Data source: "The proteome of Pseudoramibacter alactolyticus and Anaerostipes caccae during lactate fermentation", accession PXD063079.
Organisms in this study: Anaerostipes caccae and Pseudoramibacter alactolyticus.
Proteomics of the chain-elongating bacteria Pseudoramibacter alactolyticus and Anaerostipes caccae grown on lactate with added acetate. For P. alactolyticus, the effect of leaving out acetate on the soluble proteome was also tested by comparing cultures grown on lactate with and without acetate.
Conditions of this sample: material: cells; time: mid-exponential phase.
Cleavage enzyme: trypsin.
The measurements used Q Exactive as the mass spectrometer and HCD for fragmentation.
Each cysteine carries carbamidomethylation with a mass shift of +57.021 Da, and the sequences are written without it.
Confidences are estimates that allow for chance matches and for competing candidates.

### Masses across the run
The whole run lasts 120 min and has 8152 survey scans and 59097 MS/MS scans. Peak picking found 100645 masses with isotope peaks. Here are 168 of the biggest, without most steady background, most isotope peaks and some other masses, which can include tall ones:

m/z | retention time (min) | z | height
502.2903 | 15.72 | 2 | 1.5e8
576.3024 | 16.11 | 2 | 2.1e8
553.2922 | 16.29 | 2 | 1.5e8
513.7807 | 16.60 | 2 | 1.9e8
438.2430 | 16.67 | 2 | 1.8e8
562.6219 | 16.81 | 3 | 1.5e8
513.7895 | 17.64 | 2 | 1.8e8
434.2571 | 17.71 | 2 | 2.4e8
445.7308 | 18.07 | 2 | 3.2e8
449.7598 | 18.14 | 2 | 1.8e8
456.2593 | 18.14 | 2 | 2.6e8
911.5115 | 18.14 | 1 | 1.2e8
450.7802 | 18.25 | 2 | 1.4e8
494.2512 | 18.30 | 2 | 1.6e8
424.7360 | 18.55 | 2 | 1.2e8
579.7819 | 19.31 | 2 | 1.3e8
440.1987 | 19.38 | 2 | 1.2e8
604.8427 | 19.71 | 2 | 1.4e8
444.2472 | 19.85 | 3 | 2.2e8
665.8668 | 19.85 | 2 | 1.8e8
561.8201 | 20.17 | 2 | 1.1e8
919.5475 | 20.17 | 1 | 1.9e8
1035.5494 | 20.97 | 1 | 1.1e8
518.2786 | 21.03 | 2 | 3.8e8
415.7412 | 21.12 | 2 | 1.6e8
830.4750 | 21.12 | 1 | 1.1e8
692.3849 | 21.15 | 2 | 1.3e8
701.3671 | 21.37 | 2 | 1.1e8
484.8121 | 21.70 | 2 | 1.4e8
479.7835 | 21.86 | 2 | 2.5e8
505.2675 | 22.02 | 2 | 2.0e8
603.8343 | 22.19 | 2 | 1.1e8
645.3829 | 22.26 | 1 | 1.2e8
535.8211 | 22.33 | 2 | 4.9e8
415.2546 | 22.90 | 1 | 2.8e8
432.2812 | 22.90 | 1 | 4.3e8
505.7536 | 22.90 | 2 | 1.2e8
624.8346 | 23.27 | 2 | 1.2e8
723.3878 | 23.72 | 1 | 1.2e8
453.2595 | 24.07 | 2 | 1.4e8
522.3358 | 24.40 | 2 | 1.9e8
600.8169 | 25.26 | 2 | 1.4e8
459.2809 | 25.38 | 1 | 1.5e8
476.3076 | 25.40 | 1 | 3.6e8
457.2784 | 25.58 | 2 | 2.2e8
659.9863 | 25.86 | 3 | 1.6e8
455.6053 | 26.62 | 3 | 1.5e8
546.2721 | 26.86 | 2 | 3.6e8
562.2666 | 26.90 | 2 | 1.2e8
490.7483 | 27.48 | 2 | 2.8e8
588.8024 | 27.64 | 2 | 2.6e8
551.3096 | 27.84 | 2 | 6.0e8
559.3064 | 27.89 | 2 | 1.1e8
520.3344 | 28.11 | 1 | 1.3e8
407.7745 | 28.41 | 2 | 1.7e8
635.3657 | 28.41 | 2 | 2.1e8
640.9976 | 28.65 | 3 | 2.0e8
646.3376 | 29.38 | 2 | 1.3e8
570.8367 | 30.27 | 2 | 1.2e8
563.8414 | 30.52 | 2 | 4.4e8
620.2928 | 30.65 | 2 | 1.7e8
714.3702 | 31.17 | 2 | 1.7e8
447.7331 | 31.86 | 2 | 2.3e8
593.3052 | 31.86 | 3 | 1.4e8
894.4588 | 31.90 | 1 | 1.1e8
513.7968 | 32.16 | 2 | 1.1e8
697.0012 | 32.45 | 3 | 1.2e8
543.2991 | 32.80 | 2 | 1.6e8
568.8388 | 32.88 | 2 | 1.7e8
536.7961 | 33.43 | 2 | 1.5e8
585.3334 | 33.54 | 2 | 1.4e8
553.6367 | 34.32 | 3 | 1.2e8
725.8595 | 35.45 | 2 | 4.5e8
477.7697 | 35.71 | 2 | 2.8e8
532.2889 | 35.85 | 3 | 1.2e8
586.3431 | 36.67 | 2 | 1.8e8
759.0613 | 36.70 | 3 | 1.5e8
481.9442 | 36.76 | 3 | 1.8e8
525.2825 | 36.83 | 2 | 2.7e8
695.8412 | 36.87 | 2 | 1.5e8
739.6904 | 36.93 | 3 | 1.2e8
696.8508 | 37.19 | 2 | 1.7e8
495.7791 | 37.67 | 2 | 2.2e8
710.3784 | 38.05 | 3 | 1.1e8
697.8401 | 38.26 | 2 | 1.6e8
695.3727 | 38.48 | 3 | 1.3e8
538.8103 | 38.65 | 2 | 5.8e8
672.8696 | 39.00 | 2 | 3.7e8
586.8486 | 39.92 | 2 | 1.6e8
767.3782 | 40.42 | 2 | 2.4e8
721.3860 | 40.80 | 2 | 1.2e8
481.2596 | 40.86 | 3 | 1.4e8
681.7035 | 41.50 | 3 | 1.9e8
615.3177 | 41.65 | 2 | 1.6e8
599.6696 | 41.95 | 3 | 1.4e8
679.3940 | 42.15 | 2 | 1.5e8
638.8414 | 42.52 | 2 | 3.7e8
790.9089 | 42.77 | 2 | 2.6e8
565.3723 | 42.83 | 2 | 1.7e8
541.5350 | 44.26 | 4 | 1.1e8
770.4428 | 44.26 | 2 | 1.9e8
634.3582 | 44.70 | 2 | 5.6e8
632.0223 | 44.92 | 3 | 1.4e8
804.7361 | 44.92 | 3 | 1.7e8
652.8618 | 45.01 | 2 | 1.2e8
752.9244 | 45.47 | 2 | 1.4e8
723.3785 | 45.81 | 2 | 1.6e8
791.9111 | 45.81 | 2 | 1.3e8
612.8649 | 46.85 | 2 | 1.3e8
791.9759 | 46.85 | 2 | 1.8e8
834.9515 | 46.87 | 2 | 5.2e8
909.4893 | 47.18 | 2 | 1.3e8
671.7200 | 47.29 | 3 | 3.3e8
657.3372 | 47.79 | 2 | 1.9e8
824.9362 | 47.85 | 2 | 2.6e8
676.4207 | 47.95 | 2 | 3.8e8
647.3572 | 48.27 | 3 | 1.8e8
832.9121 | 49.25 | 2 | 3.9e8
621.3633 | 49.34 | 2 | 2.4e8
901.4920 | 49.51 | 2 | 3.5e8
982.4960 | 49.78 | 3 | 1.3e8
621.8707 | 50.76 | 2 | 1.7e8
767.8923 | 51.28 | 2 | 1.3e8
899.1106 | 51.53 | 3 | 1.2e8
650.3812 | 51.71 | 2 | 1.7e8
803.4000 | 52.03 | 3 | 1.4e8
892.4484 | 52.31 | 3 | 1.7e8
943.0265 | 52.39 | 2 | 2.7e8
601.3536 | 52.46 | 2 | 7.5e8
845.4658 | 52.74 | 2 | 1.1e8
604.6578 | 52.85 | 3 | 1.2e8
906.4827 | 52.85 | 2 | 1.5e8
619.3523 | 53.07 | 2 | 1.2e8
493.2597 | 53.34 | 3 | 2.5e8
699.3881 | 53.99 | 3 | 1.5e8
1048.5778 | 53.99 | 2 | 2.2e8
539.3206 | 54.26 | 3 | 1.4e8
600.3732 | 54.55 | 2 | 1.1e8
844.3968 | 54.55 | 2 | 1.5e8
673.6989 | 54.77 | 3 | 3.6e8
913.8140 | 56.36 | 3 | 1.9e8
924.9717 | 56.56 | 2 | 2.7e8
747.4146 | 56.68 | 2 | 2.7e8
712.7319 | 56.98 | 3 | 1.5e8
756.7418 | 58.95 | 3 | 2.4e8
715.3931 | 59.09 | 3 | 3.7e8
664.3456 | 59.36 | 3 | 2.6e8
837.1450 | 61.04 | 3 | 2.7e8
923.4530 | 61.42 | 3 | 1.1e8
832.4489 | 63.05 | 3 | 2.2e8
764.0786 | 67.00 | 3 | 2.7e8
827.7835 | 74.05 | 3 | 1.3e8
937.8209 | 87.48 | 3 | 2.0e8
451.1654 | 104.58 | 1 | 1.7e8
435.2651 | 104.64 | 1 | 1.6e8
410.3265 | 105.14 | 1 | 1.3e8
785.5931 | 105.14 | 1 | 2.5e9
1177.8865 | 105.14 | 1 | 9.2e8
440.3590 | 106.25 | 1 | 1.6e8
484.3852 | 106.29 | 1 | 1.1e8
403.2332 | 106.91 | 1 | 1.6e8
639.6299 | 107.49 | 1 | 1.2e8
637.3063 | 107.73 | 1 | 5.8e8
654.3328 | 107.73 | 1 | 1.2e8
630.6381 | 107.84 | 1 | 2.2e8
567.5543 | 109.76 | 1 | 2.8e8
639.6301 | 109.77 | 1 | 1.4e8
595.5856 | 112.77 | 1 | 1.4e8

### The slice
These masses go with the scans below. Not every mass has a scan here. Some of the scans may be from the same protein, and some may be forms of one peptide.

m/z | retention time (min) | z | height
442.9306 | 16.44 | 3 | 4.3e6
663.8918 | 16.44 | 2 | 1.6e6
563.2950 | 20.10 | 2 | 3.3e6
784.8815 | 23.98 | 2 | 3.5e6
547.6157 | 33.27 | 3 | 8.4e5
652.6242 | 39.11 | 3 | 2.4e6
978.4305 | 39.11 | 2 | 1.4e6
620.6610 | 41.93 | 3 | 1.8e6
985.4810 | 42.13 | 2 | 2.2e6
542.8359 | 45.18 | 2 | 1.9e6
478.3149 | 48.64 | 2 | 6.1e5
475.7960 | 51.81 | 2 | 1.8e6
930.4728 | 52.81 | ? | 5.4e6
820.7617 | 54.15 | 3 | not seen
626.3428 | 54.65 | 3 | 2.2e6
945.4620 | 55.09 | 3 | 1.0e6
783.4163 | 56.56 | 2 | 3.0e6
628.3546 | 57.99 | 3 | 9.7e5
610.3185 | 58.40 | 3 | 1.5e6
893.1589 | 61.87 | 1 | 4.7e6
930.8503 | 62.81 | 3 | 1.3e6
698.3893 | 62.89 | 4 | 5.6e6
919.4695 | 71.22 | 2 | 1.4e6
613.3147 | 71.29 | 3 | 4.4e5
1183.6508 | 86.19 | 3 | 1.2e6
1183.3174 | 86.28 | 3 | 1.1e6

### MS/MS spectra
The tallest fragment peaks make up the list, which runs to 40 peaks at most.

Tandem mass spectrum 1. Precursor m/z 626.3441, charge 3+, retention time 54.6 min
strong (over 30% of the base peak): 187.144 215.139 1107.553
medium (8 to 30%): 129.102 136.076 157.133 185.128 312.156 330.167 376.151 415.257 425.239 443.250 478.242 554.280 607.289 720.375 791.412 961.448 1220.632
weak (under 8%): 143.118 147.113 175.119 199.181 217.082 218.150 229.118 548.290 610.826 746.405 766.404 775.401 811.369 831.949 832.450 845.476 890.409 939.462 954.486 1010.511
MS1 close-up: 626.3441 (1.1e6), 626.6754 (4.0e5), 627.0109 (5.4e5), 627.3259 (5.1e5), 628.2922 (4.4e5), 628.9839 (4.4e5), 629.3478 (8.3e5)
Match: TLLDTLIPAKDAFMEAK [99%]
Protein: phosphoenolpyruvate--glycerone phosphotransferase (dhaL, B0MBE6, Anaerostipes caccae)
Fragment assignments: a2 187.144, y10 1107.553, b2 215.139, y3-NH3 330.167, y10^2+ 554.280, y5-H2O 607.289, b4 443.250, y1-H2O 129.102, b4-H2O 425.239, a4 415.257, y11 1220.632, y15^2+ isotope 832.450, internal-LD 229.118, y14^2+ 775.401, y9 1010.511, y7 811.369, y2 218.150, y15^2+ 831.949, internal-DT 217.082, y14-H2O^2+ 766.404, y8 939.462, y11^2+ 610.826, y1 147.113

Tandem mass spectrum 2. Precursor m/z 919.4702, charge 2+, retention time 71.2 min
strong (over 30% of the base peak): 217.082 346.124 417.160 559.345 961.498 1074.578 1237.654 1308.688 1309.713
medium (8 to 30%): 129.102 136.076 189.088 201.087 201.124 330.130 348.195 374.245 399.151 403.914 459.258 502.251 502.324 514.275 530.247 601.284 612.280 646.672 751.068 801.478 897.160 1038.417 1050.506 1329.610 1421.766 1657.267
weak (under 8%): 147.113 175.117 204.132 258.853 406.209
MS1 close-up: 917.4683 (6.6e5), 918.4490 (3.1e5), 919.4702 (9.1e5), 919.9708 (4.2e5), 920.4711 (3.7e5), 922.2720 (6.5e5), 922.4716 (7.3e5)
Match: SEEAIAYICEIGELLK [99%]
Protein: Phage major tail protein, TP901-1 family (ANACAC_00772, B0MB46, Anaerostipes caccae)
Fragment assignments: y11 1308.688, y10 1237.654, b4 417.160, b3 346.124, b2 217.082, y9 1074.578, y8 961.498, y5 559.345, internal-EA 201.087, y12 1421.766, b4-H2O 399.151, y4 502.324, y1-H2O 129.102, y7 801.478, immonium Y 136.076, a2 189.088, internal-EEA 330.130, a5 502.251, b6 601.284, b5 530.247, y1 147.113

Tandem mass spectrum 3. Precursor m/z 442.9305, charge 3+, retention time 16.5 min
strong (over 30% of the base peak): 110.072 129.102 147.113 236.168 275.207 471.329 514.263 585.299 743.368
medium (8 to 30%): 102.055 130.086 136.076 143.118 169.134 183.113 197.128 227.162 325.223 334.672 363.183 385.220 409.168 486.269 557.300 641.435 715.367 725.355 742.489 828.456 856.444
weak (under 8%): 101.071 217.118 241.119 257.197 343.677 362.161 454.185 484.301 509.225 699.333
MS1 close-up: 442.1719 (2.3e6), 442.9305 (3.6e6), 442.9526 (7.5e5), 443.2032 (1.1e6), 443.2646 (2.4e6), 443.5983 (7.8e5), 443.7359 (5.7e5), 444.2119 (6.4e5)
Match: RVEEATGLPVKK [99%]
Protein: Methylglyoxal synthase (mgsA, B0MGH0, Anaerostipes caccae)
Fragment assignments: y4 471.329, y1-H2O 129.102, b7 743.368, b4 514.263, b5 585.299, y4^2+ 236.168, y2 275.207, y1 147.113, y6 641.435, b6-H2O^2+ 334.672, internal-PV-CO 169.134, b3 385.220, y1-NH3 130.086, internal-PVK 325.223, immonium E 102.055, internal-PV 197.128, b7-H2O^2+ 363.183, y7 742.489, b7-H2O 725.355, a5 557.300, a4 486.269, y2-H2O 257.197, b6^2+ 343.677

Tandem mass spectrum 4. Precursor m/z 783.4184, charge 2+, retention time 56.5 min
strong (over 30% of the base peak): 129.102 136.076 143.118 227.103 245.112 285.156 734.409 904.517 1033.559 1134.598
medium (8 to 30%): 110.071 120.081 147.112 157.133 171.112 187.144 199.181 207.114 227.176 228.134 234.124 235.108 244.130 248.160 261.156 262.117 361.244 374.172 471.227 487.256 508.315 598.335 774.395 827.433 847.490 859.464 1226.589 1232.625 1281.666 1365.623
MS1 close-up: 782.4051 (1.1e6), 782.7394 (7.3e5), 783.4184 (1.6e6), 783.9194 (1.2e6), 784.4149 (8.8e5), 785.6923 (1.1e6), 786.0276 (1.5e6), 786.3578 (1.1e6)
Match: GINFTEGLPEFLTK [99%]
Protein: HAD hydrolase, family IA, variant 3 (ANACAC_01360, B0MCR8, Anaerostipes caccae)
Fragment assignments: y6 734.409, b3 285.156, y10 1134.598, y9 1033.559, y8 904.517, y1-H2O 129.102, a2 143.118, internal-PE 227.103, internal-NF-CO 234.124, b2 171.112, immonium F 120.081, y4 508.315, y11 1281.666, y7 847.490, y2 248.160, internal-PEF 374.172, y3 361.244, y1 147.112, internal-NF 262.117, internal-IN 228.134, internal-LPEF 487.256, precursor-H2O^2+ 774.395

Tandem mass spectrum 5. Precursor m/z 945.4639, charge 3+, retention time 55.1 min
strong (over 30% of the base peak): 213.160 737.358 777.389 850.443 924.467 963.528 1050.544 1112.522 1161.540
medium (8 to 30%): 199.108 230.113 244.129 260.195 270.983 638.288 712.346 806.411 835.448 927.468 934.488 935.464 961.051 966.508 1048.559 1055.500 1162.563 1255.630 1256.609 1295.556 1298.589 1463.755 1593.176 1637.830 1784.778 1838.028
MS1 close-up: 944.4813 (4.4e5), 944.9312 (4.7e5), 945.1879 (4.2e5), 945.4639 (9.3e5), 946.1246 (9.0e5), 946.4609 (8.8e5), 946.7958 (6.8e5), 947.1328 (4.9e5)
Match: HAVSGDAVLLSPACASWGMFPNYEVR [90%]
Protein: UDP-N-acetylmuramoylalanine--D-glutamate ligase (murD, B0M8Y6, Anaerostipes caccae)
Fragment assignments: y9 1112.522, y6 777.389, y7 924.467, b8 737.358, b11 1050.544, b10 963.528, b9 850.443, internal-VL 213.160, y15 1784.778, y8 1055.500, b7 638.288, y10 1298.589, internal-VSG 244.129

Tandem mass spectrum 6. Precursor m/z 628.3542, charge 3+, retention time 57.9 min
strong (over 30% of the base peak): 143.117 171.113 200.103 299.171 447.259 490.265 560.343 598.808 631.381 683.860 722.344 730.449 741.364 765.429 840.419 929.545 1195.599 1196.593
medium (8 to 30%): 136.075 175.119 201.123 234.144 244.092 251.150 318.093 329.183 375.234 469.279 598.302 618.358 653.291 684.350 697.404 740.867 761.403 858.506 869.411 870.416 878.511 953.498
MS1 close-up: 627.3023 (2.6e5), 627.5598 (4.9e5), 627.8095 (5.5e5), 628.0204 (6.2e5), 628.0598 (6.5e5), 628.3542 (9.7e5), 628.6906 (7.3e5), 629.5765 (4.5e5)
Match: AVQGIQNEIAQVAIAAASK at M+1 [99%]
Protein: ATP synthase subunit b (atpF, B0MJ81, Anaerostipes caccae)
Fragment assignments: y7 631.381, b8 840.419, y5 447.259, y10 929.545, a2 143.117, y8 730.449, y6 560.343, b2 171.113, b3 299.171, internal-AQ 200.103, y9 858.506, internal-NE 244.092, b9 953.498, b5 469.279, y2 234.144

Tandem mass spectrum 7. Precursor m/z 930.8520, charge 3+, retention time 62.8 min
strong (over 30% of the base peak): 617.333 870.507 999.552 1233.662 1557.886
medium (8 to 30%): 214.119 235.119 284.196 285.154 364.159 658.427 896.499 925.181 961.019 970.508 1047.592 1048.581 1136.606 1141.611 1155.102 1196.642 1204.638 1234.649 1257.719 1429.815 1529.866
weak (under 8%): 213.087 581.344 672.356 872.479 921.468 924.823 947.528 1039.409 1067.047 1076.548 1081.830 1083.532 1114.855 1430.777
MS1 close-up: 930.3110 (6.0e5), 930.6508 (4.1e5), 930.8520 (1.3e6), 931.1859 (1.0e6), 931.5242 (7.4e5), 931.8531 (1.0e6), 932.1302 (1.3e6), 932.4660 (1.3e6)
Match: IGLVVFFRDPLTAQPHEPDVSALLR [90%]
Protein: Methylglyoxal synthase (mgsA, B0MGH0, Anaerostipes caccae)
Fragment assignments: y8 870.507, b14 1557.886, y11 1233.662, y11^2+ 617.333, y9 999.552, y10 1136.606, internal-PH 235.119, b9 1047.592, b13 1429.815, b16^2+ 896.499, precursor-NH3^3+ 925.181, b17^2+ 961.019, y6 658.427, b3 284.196, b11 1257.719, y21^2+ 1204.638, internal-PHE 364.159, y20^2+ 1155.102, y16^2+ 872.479, b19^2+ 1067.047, y17-NH3^2+ 921.468, y12-H2O^2+ 672.356, internal-DP 213.087

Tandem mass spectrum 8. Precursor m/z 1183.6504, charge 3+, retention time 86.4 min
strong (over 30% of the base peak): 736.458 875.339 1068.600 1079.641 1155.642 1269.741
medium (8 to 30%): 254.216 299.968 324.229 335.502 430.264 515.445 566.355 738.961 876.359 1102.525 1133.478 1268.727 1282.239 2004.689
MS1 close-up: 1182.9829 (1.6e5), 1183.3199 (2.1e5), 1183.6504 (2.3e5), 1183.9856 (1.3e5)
Match: EIPLILGELTPGAEEEFDLLVLSPGISVNAPVSK at M+2 [60%]
Protein: UDP-N-acetylmuramoylalanine--D-glutamate ligase (murD, B0M8Y6, Anaerostipes caccae), if the peptide is right
Fragment assignments: y11 1068.600, y12 1155.642, b10 1079.641, y13 isotope 1269.741, b7 736.458, y4 430.264, y13 1268.727, b5 566.355, internal-IPL 324.229

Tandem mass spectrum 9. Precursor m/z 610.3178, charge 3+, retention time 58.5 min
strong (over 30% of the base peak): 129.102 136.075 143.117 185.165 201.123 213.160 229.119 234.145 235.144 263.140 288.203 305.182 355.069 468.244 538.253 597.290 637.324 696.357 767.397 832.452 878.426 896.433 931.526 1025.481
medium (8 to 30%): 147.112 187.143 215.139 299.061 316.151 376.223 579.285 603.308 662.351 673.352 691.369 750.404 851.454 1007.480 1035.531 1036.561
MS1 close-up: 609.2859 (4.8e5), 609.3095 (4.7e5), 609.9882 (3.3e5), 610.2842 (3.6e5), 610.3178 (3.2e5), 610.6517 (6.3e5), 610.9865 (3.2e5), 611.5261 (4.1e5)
Match: IVYVDTLEEAVEYASK [90%]
Protein: UDP-N-acetylmuramoylalanine--D-glutamate ligase (murD, B0M8Y6, Anaerostipes caccae)
Fragment assignments: y5 597.290, y1-H2O 129.102, a2 185.165, y4 468.244, internal-VE-CO 201.123, y6 696.357, y8 896.433, immonium Y 136.075, y9 1025.481, internal-VY-CO 235.144, y7 767.397, b2 213.160, internal-VY 263.140, y8-H2O 878.426, y2 234.145, y3 305.182, internal-VE 229.119, y1 147.112, internal-TL 215.139, b6 691.369, b6-H2O 673.352, internal-TL-CO 187.143, b3 376.223, internal-VDT 316.151

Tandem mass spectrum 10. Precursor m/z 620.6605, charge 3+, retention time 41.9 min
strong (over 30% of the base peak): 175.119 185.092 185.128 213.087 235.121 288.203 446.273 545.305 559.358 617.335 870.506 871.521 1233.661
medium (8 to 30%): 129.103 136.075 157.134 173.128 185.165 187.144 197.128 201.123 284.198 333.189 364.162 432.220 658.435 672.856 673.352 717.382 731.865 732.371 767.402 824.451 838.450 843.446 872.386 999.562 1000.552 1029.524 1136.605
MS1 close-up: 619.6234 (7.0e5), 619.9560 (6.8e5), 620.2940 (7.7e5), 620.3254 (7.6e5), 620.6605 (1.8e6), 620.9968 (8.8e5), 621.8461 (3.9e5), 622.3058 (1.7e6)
Match: DPLTAQPHEPDVSALLR at M+1 [95%]
Protein: Methylglyoxal synthase (mgsA, B0MGH0, Anaerostipes caccae)
Fragment assignments: y8 870.506, y11^2+ 617.335, y5 559.358, a2 185.092, y2 288.203, b2 213.087, internal-AL 185.128, internal-PH 235.121, y1 175.119, y11 1233.661, y14^2+ 767.402, y6 658.435, internal-AL-CO 157.134, internal-PHE 364.162, y12-NH3^2+ isotope 673.352, y10 1136.605, y12-NH3^2+ 672.856

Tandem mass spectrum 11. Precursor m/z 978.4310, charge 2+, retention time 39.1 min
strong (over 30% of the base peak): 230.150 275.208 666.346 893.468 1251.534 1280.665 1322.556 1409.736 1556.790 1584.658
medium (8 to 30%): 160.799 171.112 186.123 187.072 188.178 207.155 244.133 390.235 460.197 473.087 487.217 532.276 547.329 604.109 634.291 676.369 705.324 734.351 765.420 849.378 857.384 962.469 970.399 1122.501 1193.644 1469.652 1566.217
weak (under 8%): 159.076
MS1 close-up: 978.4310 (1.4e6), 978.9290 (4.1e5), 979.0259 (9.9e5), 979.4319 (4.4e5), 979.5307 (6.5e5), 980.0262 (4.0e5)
Match: DAGKDFAECLDAMNEAAK [99%]
Protein: phosphoenolpyruvate--glycerone phosphotransferase (dhaL, B0MBE6, Anaerostipes caccae)
Fragment assignments: y14 1584.658, y11 1251.534, y12 1322.556, y7 734.351, y10 1122.501, y8 849.378, y13 1469.652, y9 962.469, b5 487.217, b6 634.291, y5 532.276, b7 705.324, b2 187.072, a2 159.076
Likely also present: AVTKFESDVTIVFEDKK (2+, m/z 978.52): b2 171.112, y2 275.208, y3 390.235, b5 547.329, y5 666.346, b6 676.369, y6 765.420, y10 1193.644, y13 1556.790

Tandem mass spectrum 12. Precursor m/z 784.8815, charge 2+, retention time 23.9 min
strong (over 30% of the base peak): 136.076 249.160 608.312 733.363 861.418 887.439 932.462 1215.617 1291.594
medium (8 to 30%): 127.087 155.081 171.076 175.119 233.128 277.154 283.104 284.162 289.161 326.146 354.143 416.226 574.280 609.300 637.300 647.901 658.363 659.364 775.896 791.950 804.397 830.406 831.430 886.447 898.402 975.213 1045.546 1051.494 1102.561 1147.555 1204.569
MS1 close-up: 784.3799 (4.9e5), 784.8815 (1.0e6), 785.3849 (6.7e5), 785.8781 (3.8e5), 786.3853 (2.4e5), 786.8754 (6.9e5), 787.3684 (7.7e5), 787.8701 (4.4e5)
Match: YLSGPYGGDQQLGGR at M+1 [99%]
Protein: Methylglyoxal synthase (mgsA, B0MGH0, Anaerostipes caccae)
Fragment assignments: y9 887.439, immonium Y 136.076, a2 249.160, y13 1291.594, y11 1147.555, y3 289.161, y12 1204.569, b2 277.154, y11^2+ 574.280, y1 175.119, y8 830.406, y6 isotope 659.364, y6 658.363, y13-H2O^2+ 637.300

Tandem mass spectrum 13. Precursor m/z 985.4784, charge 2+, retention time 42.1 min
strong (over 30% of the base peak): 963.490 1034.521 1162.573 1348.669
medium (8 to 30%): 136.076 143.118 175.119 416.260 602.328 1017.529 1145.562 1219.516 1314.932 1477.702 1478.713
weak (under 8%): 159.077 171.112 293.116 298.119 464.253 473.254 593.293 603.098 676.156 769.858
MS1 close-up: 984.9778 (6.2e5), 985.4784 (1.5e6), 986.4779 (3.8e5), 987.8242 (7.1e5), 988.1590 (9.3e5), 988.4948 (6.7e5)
Match: GITGYEWQAPYTADQIR at M+1 [99%]
Protein: Phage major tail protein, TP901-1 family (ANACAC_00772, B0MB46, Anaerostipes caccae)
Fragment assignments: y8 963.490, y9 1034.521, y11 1348.669, y10 1162.573, y12 isotope 1478.713, y12 1477.702, y3 416.260, y10-NH3 1145.562, immonium Y 136.076, a2 143.118, y5 602.328, y1 175.119, b2 171.112, internal-TG 159.077

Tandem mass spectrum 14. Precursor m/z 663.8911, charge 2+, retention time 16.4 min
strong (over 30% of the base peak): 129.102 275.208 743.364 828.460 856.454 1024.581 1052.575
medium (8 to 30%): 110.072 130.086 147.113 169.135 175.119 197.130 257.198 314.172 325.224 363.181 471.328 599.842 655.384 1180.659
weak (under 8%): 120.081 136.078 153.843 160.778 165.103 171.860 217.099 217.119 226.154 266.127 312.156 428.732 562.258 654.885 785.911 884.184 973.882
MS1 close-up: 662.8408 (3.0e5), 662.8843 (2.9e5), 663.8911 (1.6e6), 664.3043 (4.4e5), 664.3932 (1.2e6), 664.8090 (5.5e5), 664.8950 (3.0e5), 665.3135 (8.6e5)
Same neutral mass as scan 3, in a different charge state and at about the same time. The peaks in common include that scan's b7, y1, y2 and y4.
Match: RVEEATGLPVKK [90%]
Protein: Methylglyoxal synthase (mgsA, B0MGH0, Anaerostipes caccae)
Fragment assignments: y1-H2O 129.102, b8 856.454, b10 1052.575, a10 1024.581, b7 743.364, y2 275.208, a8 828.460, y4 471.328, y1 147.113, internal-PVK 325.224, b11 1180.659, internal-PV-CO 169.135, internal-PV 197.130, precursor-NH3^2+ 655.384, y2-H2O 257.198, b7-H2O^2+ 363.181, y1-NH3 130.086, precursor-H2O^2+ 654.885, b8^2+ 428.732

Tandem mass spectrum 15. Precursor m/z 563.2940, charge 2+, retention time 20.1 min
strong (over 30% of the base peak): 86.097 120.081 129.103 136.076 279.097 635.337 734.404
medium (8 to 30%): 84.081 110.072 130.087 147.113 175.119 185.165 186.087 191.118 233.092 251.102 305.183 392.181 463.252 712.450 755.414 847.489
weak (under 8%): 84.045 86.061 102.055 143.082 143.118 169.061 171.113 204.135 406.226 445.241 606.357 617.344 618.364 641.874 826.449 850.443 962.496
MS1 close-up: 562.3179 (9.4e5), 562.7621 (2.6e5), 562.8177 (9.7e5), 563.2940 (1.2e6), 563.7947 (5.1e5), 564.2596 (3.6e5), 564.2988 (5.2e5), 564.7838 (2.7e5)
Match: YDLVATGTTGK [99%]
Protein: Methylglyoxal synthase (mgsA, B0MGH0, Anaerostipes caccae)
Fragment assignments: immonium L/I 86.097, immonium Y 136.076, y7 635.337, b2 279.097, y1-H2O 129.103, y8 734.404, immonium K-NH3 84.081, b3 392.181, y5 463.252, a2 251.102, y1 147.113, y9 847.489, y3 305.183, y1-NH3 130.087, y2 204.135, internal-VA-CO 143.118, y5-H2O 445.241, internal-VA 171.113, y4 406.226

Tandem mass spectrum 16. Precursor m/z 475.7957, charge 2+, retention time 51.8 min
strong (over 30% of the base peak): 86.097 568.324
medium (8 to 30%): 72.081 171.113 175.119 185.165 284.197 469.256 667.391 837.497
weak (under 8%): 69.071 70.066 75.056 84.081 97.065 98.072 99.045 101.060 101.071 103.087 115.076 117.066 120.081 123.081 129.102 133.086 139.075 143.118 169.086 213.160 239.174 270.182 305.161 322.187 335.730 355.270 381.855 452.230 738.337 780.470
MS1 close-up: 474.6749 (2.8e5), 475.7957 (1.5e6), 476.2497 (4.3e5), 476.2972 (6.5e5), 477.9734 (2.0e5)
Match: IGLVVFFR [99%]
Protein: Methylglyoxal synthase (mgsA, B0MGH0, Anaerostipes caccae)
Fragment assignments: immonium L/I 86.097, y4 568.324, y7 837.497, y5 667.391, y3 469.256, b2 171.113, immonium V 72.081, y1 175.119, b3 284.197, internal-LV-CO 185.165, y2-NH3 305.161, y6 780.470, a2 143.118, internal-GLV 270.182, y3-NH3 452.230, internal-LV 213.160, immonium F 120.081, y2 322.187

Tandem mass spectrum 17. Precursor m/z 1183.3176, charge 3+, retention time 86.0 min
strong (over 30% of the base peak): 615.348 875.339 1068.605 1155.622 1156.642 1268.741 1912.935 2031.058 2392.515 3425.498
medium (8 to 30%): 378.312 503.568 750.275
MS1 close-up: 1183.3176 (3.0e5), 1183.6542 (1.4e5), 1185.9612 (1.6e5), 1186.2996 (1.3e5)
Match: EIPLILGELTPGAEEEFDLLVLSPGISVNAPVSK at M+1 [60%]
Protein: UDP-N-acetylmuramoylalanine--D-glutamate ligase (murD, B0M8Y6, Anaerostipes caccae), if the peptide is right
Fragment assignments: y11 1068.605, y13 1268.741, y12 1155.622, y6 615.348

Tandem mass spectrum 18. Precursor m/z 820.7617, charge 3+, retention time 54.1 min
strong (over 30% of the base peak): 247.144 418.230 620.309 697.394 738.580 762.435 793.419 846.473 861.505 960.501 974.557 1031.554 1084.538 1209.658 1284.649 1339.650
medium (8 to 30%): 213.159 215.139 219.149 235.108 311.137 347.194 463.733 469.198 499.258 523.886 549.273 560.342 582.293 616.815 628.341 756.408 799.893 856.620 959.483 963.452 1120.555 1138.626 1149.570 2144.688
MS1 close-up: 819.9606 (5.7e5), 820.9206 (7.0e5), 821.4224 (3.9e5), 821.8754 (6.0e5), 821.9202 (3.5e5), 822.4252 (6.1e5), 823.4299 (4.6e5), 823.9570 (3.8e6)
Match: SRGVLDAGATSCYFIVTTLGTAAK at M+1 [60%]
Protein: phosphoenolpyruvate--glycerone phosphotransferase (dhaL, B0MBE6, Anaerostipes caccae), if the peptide is right
Fragment assignments: y9 861.505, y8 762.435, y6 560.342, b8 756.408, b15^2+ 799.893, b11-H2O^2+ 499.258, b6 628.341

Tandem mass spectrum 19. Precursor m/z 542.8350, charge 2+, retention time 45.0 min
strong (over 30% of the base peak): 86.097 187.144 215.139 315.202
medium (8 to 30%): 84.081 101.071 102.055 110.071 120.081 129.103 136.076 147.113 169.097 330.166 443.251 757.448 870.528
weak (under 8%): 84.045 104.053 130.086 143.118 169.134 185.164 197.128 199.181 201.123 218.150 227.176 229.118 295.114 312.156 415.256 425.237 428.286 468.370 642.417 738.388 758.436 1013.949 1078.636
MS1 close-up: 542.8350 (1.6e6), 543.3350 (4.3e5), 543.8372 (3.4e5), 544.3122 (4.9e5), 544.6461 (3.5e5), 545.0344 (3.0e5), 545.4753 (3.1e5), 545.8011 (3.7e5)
Against scan 1, this peptide measures about 792.36 Da lighter. Shared peaks include scan 1's b2, b4, y1 and y2. Moved by the same mass: scan 1's y10 to 315.202 (y3 here), y11 to 428.286 (y4 here).
Match: TLLDTLIPAK [99%]
Protein: phosphoenolpyruvate--glycerone phosphotransferase (dhaL, B0MBE6, Anaerostipes caccae)
Fragment assignments: a2 187.144, immonium L/I 86.097, y3 315.202, b2 215.139, y1-H2O 129.103, y8 870.528, y1 147.113, immonium K-NH3 84.081, y7 757.448, b4 443.251, internal-PA 169.097, internal-LDT 330.166, internal-LDT-H2O 312.156, y4 428.286, y1-NH3 130.086, y2-NH3 201.123, b4-H2O 425.237, a4 415.256, internal-LD 229.118, y6 642.417, internal-LL 227.176, y2 218.150, internal-LL-CO 199.181, b2-H2O 197.128

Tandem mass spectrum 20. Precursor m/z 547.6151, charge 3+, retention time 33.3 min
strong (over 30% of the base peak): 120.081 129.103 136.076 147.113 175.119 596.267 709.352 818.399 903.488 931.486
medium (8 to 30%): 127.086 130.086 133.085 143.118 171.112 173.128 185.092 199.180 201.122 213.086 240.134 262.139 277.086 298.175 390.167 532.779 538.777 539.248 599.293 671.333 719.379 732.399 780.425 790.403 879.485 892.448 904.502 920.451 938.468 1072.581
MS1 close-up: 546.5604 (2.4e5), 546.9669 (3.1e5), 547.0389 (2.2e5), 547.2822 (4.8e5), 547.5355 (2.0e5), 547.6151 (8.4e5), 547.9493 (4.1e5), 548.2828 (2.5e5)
Match: AMNRPTFLIGGGYDK at M+1 [99%]
Protein: UDP-N-acetylmuramoylalanine--D-glutamate ligase (murD, B0M8Y6, Anaerostipes caccae)
Fragment assignments: y6 596.267, b7 818.399, y7 709.352, b8 931.486, y1-H2O 129.103, immonium F 120.081, y1 147.113, immonium Y 136.076, a8 903.488, y2 262.139, a7 790.403, y13^2+ 719.379, y1-NH3 130.086, internal-IG-CO 143.118, internal-IG 171.112, b6 671.333, y5 539.248

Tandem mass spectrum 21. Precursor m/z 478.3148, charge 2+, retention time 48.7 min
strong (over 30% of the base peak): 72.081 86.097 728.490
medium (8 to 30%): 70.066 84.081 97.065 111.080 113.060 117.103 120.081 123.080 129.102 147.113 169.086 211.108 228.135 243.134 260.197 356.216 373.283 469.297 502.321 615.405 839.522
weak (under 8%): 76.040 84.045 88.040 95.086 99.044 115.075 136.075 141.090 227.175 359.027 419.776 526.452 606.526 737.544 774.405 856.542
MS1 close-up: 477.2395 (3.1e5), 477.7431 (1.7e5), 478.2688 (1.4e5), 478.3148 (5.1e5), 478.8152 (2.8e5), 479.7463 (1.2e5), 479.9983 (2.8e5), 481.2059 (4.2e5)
Match: VQLLELLK [99%]
Protein: Energy-coupling factor transporter ATP-binding protein EcfA2 (ANACAC_03207, B0MGX0, Anaerostipes caccae)
Fragment assignments: immonium V 72.081, immonium L/I 86.097, y6 728.490, internal-LLE 356.216, b2 228.135, immonium K-NH3 84.081, y4 502.321, y1-H2O 129.102, y1 147.113, b2-NH3 211.108, y7-NH3 839.522, y3 373.283, y5 615.405, internal-LE 243.134, y2 260.197, y7-H2O^2+ 419.776, internal-LL 227.175, y7 856.542, immonium E-H2O 84.045

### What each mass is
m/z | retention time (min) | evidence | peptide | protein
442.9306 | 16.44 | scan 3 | RVEEATGLPVKK | mgsA
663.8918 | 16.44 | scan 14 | RVEEATGLPVKK | mgsA
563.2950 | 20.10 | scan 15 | YDLVATGTTGK | mgsA
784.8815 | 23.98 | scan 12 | YLSGPYGGDQQLGGR at M+1 | mgsA
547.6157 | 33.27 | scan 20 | AMNRPTFLIGGGYDK at M+1 | murD
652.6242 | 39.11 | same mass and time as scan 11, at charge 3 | DAGKDFAECLDAMNEAAK | dhaL
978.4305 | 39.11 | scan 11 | DAGKDFAECLDAMNEAAK | dhaL
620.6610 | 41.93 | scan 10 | DPLTAQPHEPDVSALLR at M+1 | mgsA
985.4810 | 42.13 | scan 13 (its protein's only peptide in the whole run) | GITGYEWQAPYTADQIR at M+1 | Phage major tail protein, TP901-1 family (B0MB46) (rests on one peptide)
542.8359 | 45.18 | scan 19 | TLLDTLIPAK | dhaL
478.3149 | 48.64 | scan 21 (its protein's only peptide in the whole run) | VQLLELLK | Energy-coupling factor transporter ATP-binding protein EcfA2 (B0MGX0) (rests on one peptide)
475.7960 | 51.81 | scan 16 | IGLVVFFR | mgsA
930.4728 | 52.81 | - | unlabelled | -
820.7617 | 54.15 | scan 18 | SRGVLDAGATSCYFIVTTLGTAAK at M+1 (uncertain) | dhaL, if the peptide is right
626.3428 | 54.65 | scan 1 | TLLDTLIPAKDAFMEAK | dhaL
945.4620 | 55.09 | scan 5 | HAVSGDAVLLSPACASWGMFPNYEVR | murD
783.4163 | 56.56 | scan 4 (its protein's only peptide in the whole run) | GINFTEGLPEFLTK | HAD hydrolase, family IA, variant 3 (B0MCR8) (rests on one peptide)
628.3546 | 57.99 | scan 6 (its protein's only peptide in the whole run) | AVQGIQNEIAQVAIAAASK at M+1 | atpF (rests on one peptide)
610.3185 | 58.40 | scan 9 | IVYVDTLEEAVEYASK | murD
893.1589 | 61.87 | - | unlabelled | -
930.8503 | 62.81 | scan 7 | IGLVVFFRDPLTAQPHEPDVSALLR | mgsA
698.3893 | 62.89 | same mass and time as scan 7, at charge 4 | IGLVVFFRDPLTAQPHEPDVSALLR | mgsA
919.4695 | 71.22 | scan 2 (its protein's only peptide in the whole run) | SEEAIAYICEIGELLK | Phage major tail protein, TP901-1 family (B0MB46) (rests on one peptide)
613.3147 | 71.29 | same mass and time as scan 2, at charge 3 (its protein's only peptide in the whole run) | SEEAIAYICEIGELLK | Phage major tail protein, TP901-1 family (B0MB46) (rests on one peptide)
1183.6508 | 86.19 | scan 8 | EIPLILGELTPGAEEEFDLLVLSPGISVNAPVSK at M+2 (uncertain) | murD, if the peptide is right
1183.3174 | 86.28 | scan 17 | EIPLILGELTPGAEEEFDLLVLSPGISVNAPVSK at M+1 (uncertain) | murD, if the peptide is right

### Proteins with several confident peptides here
- Scans 1, 11 and 19: 3 peptides of phosphoenolpyruvate--glycerone phosphotransferase (dhaL, B0MBE6, Anaerostipes caccae). These scans cover residues 170-204 of its 254 residues. Scan 18 may belong here too.
- Scans 2 and 13: 2 peptides of Phage major tail protein, TP901-1 family (ANACAC_00772, B0MB46, Anaerostipes caccae). These scans cover residues 58-90 of its 167 residues.
- Scans 3, 7, 10, 12, 14, 15 and 16: 6 peptides of Methylglyoxal synthase (mgsA, B0MGH0, Anaerostipes caccae). These scans cover residues 29-66 and 72-96 of its 119 residues.
- Scans 5, 9 and 20: 3 peptides of UDP-N-acetylmuramoylalanine--D-glutamate ligase (murD, B0M8Y6, Anaerostipes caccae). These scans cover residues 359-373 and 413-454 of its 468 residues. Scans 8 and 17 may belong here too.